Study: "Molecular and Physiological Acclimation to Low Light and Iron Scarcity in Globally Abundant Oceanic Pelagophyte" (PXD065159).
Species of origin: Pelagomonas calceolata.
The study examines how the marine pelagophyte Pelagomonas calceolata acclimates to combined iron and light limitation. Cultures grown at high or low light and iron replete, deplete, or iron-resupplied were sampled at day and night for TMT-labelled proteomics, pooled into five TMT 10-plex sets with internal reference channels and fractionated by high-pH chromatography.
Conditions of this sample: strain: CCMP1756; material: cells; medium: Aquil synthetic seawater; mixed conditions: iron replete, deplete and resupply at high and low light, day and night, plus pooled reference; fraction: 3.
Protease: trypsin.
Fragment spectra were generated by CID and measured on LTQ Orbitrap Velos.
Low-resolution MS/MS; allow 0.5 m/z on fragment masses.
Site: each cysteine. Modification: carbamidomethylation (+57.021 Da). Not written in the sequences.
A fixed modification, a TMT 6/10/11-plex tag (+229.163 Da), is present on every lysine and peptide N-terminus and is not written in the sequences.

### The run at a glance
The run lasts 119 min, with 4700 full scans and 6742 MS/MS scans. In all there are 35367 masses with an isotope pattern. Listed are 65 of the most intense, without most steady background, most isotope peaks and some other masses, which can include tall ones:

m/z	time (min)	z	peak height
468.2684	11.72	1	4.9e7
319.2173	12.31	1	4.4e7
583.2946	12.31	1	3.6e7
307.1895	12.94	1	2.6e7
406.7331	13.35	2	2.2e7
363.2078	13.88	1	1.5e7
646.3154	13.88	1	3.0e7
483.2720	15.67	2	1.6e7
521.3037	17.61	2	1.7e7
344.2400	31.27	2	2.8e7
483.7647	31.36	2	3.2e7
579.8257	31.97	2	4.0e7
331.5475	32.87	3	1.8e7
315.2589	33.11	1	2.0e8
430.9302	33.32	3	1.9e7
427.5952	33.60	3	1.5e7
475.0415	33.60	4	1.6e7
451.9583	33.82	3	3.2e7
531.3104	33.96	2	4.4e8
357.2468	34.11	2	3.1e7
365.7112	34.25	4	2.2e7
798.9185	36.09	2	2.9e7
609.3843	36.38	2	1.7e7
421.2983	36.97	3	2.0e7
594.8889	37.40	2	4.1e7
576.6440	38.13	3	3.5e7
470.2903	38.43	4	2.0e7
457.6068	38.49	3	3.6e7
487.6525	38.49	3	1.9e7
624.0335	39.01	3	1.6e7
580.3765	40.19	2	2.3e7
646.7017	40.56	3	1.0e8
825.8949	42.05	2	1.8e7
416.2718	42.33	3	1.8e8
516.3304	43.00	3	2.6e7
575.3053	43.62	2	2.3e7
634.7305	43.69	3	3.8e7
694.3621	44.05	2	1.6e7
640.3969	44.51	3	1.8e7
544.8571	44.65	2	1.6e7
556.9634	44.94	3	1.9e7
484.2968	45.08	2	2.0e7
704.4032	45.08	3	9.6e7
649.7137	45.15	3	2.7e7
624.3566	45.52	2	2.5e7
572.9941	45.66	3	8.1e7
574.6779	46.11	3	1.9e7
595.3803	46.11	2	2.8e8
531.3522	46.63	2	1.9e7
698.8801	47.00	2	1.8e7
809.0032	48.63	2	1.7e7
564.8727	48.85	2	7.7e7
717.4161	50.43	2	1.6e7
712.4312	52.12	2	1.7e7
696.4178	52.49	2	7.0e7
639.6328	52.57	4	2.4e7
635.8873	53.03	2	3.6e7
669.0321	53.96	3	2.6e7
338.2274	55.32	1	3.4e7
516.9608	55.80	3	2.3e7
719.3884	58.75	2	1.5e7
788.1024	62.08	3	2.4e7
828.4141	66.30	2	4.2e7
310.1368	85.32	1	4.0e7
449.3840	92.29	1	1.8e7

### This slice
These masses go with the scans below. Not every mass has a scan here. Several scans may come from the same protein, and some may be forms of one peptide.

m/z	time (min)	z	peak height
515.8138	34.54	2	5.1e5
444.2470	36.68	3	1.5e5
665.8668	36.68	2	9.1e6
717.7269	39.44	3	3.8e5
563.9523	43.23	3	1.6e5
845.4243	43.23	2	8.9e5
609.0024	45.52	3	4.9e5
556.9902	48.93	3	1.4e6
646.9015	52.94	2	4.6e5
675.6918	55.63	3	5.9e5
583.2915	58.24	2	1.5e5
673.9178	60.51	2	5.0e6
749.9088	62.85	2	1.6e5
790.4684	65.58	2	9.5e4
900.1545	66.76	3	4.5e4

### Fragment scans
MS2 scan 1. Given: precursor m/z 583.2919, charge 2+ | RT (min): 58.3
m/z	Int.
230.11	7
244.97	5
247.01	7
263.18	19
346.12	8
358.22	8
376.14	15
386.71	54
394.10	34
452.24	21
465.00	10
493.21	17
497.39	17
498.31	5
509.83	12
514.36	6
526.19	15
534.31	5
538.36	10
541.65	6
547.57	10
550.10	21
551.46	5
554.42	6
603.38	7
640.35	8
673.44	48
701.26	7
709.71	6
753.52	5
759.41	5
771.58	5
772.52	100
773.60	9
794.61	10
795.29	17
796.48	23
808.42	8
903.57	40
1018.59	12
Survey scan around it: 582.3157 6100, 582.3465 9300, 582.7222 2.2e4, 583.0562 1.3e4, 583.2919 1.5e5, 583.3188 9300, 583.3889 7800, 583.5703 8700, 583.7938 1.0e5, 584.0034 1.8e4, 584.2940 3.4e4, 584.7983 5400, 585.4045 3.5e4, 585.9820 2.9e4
Interpretation: GAPAFVMDE (confidence 98%)
Peak labels:
263.18	y2
358.22	b2
376.14	y3-18
394.10	y3
493.21	y4
640.35	y5
673.44	b5
772.52	b6
773.60	b6 13C
808.42	y7
903.57	b7
1018.59	b8

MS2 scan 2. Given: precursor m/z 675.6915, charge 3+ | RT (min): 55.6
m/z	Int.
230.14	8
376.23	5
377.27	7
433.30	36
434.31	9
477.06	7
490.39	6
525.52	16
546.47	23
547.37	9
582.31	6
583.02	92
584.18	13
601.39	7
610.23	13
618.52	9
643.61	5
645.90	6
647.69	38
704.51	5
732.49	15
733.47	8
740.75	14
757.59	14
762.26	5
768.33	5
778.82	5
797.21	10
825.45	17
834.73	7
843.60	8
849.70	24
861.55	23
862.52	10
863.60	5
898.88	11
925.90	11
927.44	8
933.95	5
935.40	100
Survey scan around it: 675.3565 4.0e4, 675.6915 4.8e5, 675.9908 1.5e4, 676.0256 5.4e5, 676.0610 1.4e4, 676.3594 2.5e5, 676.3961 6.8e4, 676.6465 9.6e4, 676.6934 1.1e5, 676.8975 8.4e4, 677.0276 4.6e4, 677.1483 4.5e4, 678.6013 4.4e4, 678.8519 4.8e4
Interpretation: FLQCRDDEWIGK (confidence 99%)
Peak labels:
376.23	y1
377.27	b1
433.30	y2
434.31	y2 13C
490.39	b2
525.52	b6^2
546.47	y3 or y7^2
583.02	b7^2
601.39	b3-17
618.52	b3
647.69	b8^2
704.51	y9^2
732.49	y4
733.47	y4 13C
740.75	b9^2
768.33	y10^2
797.21	b10^2
843.60	y5-18
861.55	y5
862.52	y5 13C

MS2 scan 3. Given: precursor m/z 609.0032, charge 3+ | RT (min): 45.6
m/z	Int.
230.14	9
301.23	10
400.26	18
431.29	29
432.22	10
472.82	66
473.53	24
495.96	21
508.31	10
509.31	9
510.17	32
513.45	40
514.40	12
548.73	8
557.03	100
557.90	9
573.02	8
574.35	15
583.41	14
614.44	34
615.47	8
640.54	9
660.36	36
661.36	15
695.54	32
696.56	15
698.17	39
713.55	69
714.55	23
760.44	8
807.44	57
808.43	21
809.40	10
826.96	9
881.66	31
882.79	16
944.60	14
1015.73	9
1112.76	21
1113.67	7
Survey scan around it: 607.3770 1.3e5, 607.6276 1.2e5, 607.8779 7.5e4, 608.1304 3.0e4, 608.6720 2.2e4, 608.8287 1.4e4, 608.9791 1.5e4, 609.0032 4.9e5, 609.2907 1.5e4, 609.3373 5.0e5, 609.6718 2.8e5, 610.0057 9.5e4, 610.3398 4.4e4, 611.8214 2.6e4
Interpretation: AVITVPAHFNDQQR (confidence 99%)
Peak labels:
301.23	b1
400.26	b2
431.29	y3
432.22	y3 13C
472.82	y7^2
508.31	y8^2
510.17	b8^2
513.45	b3
514.40	b3 13C
557.03	y9^2
574.35	b9-18^2
583.41	b9^2
614.44	b4
615.47	b4 13C
640.54	b10^2
660.36	y5
661.36	y5 13C
695.54	b5-18
696.56	b5-18 13C
698.17	b11^2
713.55	b5 or y12^2
807.44	y6
808.43	y6 13C
881.66	b7
882.79	b7 13C
944.60	y7

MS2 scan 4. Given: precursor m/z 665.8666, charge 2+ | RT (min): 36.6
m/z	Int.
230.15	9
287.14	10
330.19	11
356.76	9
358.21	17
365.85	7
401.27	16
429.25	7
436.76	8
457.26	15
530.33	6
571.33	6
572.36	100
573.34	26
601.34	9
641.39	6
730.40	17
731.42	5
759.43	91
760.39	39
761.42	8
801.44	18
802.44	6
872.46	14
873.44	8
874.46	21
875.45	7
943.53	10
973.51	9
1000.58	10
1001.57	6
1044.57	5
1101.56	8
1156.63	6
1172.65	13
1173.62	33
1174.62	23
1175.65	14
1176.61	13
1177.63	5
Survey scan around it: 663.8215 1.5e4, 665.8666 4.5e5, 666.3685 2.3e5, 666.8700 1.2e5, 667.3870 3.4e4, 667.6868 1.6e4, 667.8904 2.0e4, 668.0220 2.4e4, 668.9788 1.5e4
Interpretation: GAVDSAAAAGVGR (confidence 99%)
Peak labels:
287.14	b1
330.19	a2
358.21	b2
457.26	b3
530.33	y6
572.36	b4
573.34	b4 13C
601.34	y7
641.39	b5-18
730.40	b6
731.42	b6 13C
759.43	y9
760.39	y9 13C
801.44	b7
802.44	b7 13C
872.46	b8
873.44	b8 13C
874.46	y10
875.45	y10 13C
943.53	b9
973.51	y11
1000.58	b10
1001.57	b10 13C
1044.57	y12
1156.63	b12

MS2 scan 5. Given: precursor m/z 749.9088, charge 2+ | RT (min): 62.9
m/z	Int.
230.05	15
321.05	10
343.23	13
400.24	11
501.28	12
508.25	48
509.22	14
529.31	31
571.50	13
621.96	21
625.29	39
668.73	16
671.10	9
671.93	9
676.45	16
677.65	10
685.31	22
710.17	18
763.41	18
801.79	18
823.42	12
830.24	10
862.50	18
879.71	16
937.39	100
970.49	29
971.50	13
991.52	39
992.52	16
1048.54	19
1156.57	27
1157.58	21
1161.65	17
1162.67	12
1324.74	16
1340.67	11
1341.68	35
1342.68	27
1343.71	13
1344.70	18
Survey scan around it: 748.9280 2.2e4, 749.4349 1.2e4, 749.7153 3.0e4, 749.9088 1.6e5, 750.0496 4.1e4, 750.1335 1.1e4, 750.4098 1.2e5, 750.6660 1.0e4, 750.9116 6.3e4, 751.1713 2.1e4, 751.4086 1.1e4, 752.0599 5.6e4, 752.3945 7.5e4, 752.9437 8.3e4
Interpretation: LGEFSVEGLYR (confidence 99%)
Peak labels:
343.23	b1
400.24	b2
501.28	a3
508.25	y4
509.22	y4 13C
529.31	b3
676.45	b4
763.41	b5
823.42	y7
862.50	b6
970.49	y8
971.50	y8 13C
991.52	b7
992.52	b7 13C
1048.54	b8
1156.57	y10
1157.58	y10 13C
1161.65	b9
1162.67	b9 13C
1324.74	b10

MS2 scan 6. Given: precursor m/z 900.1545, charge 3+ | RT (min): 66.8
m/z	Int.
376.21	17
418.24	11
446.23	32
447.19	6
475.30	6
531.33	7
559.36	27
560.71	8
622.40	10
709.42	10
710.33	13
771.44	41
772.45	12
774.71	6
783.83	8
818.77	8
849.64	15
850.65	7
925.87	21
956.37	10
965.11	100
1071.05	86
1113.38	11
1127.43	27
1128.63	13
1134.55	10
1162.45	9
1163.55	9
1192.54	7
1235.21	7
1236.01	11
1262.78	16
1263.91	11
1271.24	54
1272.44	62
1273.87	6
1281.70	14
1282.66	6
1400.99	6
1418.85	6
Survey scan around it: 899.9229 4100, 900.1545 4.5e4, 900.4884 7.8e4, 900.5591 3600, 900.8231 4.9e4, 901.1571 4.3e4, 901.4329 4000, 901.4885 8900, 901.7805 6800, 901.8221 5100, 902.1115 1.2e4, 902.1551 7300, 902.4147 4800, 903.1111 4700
Interpretation: SELPDEYAFPSLRDNLFVK (confidence 99%)
Peak labels:
376.21	y1
418.24	a2
446.23	b2
447.19	b2 13C
475.30	y2
531.33	a3
559.36	b3
622.40	y3
709.42	y10^2
771.44	b5
772.45	b5 13C
818.77	y12^2
849.64	y5
850.65	y5 13C
925.87	b14^2
1071.05	y16^2
1127.43	y17^2
1134.55	b8
1162.45	b18^2
1281.70	b9
1282.66	b9 13C

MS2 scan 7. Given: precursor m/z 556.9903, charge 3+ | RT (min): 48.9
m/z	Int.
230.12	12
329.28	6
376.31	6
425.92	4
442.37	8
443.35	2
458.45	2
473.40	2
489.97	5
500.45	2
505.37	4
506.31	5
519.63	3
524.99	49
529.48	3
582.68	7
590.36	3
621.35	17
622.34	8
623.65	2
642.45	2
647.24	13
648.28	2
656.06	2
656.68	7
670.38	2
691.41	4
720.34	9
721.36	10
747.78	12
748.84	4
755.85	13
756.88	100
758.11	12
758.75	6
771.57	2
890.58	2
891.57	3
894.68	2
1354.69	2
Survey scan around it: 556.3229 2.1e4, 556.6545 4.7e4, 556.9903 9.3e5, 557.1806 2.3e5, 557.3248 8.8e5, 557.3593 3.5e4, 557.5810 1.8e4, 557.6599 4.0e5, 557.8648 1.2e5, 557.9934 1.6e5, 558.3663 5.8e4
Interpretation: FEDKWEK (confidence 85%)
Peak labels:
376.31	y1
489.97	b4^2
505.37	y2
506.31	b2
524.99	y4^2
621.35	b3
622.34	b3 13C
647.24	y6^2 or b6^2
691.41	y3

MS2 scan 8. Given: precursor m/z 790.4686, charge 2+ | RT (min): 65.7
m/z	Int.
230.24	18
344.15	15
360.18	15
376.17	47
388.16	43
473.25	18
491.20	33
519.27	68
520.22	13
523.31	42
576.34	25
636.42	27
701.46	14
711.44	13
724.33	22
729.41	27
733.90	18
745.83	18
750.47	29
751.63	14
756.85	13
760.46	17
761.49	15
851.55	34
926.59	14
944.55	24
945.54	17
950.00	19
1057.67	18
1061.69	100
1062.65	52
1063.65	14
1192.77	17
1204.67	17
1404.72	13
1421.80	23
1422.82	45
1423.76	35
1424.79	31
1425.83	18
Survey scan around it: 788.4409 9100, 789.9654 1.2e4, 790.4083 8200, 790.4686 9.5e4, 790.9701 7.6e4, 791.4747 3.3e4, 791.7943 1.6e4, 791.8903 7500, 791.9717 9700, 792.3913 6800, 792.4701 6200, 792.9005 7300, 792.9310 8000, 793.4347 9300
Interpretation: GTMPLTNLFK (confidence 99%)
Peak labels:
360.18	a2
376.17	y1
388.16	b2
491.20	a3
519.27	b3
520.22	b3 13C
523.31	y2
636.42	y3
701.46	a5
711.44	b5-18
729.41	b5
750.47	y4
751.63	y4 13C
851.55	y5
926.59	b7-18
944.55	b7
945.54	b7 13C
1057.67	b8
1061.69	y7
1062.65	y7 13C
1192.77	y8
1204.67	b9

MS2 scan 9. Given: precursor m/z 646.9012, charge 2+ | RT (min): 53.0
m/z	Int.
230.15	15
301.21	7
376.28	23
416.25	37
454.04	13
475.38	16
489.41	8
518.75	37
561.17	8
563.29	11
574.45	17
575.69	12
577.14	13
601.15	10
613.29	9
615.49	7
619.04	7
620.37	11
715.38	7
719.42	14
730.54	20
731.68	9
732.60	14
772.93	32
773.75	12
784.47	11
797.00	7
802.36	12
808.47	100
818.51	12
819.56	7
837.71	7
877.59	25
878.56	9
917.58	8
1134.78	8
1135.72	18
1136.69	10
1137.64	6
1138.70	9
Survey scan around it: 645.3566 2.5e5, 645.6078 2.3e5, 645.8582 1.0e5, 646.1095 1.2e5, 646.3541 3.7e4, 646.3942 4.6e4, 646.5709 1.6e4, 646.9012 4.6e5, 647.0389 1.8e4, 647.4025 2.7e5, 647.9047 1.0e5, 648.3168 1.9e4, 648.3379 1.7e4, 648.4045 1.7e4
Interpretation: ADFGVVVK (confidence 99%)
Peak labels:
301.21	b1
376.28	y1
416.25	b2
475.38	y2
563.29	b3
574.45	y3
620.37	b4
719.42	b5
730.54	y5
731.68	y5 13C
818.51	b6
819.56	b6 13C
877.59	y6
878.56	y6 13C
917.58	b7

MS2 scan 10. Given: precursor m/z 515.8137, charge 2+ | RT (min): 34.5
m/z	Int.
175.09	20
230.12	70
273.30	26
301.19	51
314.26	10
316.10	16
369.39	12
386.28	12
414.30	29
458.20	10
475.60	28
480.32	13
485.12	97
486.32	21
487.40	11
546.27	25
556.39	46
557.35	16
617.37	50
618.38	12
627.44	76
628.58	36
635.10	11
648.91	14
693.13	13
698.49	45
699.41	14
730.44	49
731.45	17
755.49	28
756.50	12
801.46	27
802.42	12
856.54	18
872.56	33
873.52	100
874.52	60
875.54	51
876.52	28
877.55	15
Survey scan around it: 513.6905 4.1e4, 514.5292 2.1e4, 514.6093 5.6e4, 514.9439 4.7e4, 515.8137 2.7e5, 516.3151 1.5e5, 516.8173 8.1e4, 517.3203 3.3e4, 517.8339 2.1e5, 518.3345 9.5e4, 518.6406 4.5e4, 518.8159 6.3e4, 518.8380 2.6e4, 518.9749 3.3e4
Interpretation: ALAAAAGTR (confidence 99%)
Peak labels:
175.09	y1
273.30	a1
301.19	b1
316.10	y3-17
386.28	a2 or y4-18
414.30	b2
546.27	y6
556.39	b4
557.35	b4 13C
617.37	y7
618.38	y7 13C
627.44	b5
628.58	b5 13C
698.49	b6
699.41	b6 13C
730.44	y8
731.45	y8 13C
755.49	b7
756.50	b7 13C
856.54	b8

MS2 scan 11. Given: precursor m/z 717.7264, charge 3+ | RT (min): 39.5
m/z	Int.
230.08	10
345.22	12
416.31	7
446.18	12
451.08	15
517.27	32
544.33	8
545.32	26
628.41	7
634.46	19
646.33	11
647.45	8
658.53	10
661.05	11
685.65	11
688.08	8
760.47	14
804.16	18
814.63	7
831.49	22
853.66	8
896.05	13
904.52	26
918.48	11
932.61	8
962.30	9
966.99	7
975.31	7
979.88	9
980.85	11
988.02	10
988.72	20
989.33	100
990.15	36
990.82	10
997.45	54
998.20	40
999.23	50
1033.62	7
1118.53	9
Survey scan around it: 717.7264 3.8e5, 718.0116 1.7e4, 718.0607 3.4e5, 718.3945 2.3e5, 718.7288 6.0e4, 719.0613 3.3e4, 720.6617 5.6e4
Interpretation: DTVTNASAETTIKADR (confidence 99%)
Peak labels:
345.22	b1
446.18	b2
517.27	a3
545.32	b3
628.41	b4-18
646.33	b4
661.05	y10^2 or b11^2
760.47	b5
804.16	y13^2
814.63	y5-17
831.49	y5 or b6
853.66	y14^2
896.05	b13^2
918.48	b7
932.61	y6
989.33	b15^2
1033.62	y7
1118.53	b9

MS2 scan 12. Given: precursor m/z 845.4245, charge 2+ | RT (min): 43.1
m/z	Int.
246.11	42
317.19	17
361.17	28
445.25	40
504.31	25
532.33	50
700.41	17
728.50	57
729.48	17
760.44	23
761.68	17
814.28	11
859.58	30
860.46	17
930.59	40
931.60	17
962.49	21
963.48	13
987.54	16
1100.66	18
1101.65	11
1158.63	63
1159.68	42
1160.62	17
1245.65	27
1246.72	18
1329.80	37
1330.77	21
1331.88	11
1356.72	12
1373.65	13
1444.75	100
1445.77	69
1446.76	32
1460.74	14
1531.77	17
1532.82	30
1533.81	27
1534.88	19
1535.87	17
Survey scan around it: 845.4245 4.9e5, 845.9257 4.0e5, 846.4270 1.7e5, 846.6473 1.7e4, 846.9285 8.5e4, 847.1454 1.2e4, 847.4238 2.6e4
Interpretation: SQSPVMAGINDDAR (confidence 99%)
Peak labels:
246.11	y2
317.19	b1
361.17	y3
445.25	b2
504.31	a3
532.33	b3
700.41	a5
728.50	b5
729.48	b5 13C
760.44	y7
859.58	b6
860.46	b6 13C
930.59	b7
931.60	b7 13C
962.49	y9
963.48	y9 13C
987.54	b8
1100.66	b9
1101.65	b9 13C
1158.63	y11
1159.68	y11 13C
1245.65	y12
1246.72	y12 13C
1329.80	b11
1330.77	b11 13C
1356.72	y13-17
1373.65	y13
1444.75	b12
1445.77	b12 13C

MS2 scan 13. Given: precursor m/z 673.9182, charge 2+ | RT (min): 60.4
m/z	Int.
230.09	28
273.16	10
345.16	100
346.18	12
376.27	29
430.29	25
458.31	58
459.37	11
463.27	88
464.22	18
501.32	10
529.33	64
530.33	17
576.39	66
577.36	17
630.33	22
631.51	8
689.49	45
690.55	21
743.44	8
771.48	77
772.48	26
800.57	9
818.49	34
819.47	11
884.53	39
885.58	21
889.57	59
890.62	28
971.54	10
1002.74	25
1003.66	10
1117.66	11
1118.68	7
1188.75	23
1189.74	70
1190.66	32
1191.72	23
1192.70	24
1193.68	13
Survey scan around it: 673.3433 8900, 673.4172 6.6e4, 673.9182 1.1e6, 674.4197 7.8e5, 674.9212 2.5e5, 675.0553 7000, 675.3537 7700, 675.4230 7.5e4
Interpretation: DIAELISK (confidence 99%)
Peak labels:
345.16	b1
376.27	y1
430.29	a2
458.31	b2
459.37	b2 13C
463.27	y2
464.22	y2 13C
501.32	a3
529.33	b3
530.33	b3 13C
576.39	y3
577.36	y3 13C
630.33	a4
689.49	y4
690.55	y4 13C
743.44	a5
771.48	b5
772.48	b5 13C
800.57	y5-18
818.49	y5
819.47	y5 13C
884.53	b6
885.58	b6 13C
889.57	y6
890.62	y6 13C
971.54	b7
1002.74	y7
1003.66	y7 13C

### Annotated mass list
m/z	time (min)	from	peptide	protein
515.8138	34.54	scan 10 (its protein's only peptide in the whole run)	ALAAAAGTR	Uncharacterized protein (A0A8J2S438) (rests on one peptide)
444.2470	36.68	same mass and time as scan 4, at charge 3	GAVDSAAAAGVGR	NAD-dependent epimerase/dehydratase domain-containing protein (A0A7S4A1T3)
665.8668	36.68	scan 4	GAVDSAAAAGVGR	NAD-dependent epimerase/dehydratase domain-containing protein (A0A7S4A1T3)
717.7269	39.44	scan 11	DTVTNASAETTIKADR	Heat shock protein 70 (A0A8J2WY61)
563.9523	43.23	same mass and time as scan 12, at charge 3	SQSPVMAGINDDAR	Radical SAM core domain-containing protein (A0A6S8URX7)
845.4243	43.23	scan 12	SQSPVMAGINDDAR	Radical SAM core domain-containing protein (A0A6S8URX7)
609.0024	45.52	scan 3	AVITVPAHFNDQQR	Heat shock protein 70 (A0A8J2WY61)
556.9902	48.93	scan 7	FEDKWEK	J domain-containing protein (A0A8J2S7K2)
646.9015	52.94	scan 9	ADFGVVVK	Heat shock protein 70 (A0A8J2WY61)
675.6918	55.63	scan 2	FLQCRDDEWIGK	Radical SAM core domain-containing protein (A0A6S8URX7)
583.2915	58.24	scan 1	GAPAFVMDE	J domain-containing protein (A0A8J2S7K2)
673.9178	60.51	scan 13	DIAELISK	NAD-dependent epimerase/dehydratase domain-containing protein (A0A7S4A1T3)
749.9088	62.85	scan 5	LGEFSVEGLYR	Heat shock protein 70 (A0A8J2WY61)
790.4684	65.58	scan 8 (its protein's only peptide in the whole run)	GTMPLTNLFK	3-oxo-5-alpha-steroid 4-dehydrogenase C-terminal domain-containing protein (A0A8J2SAF0) (rests on one peptide)
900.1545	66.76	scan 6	SELPDEYAFPSLRDNLFVK	J domain-containing protein (A0A8J2S7K2)

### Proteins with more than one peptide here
- Scans 1, 6 and 7: 3 peptides of J domain-containing protein (PECAL_1P10790, A0A8J2S7K2). These scans cover residues 21-27, 209-227 and 324-332 of its 332 residues.
- Scans 2 and 12: 2 peptides of Radical SAM core domain-containing protein (PCAL00307_LOCUS11122, A0A6S8URX7). These scans cover residues 361-374 and 460-471 of its 529 residues.
- Scans 3, 5, 9 and 11: 4 peptides of Heat shock protein 70 (PECAL_3P22320, A0A8J2WY61). These scans cover residues 152-165, 510-520, 546-561 and 643-650 of its 650 residues.
- Scans 4 and 13: 2 peptides of NAD-dependent epimerase/dehydratase domain-containing protein (PCAL00307_LOCUS16450, A0A7S4A1T3). These scans cover residues 345-352 and 436-448 of its 448 residues.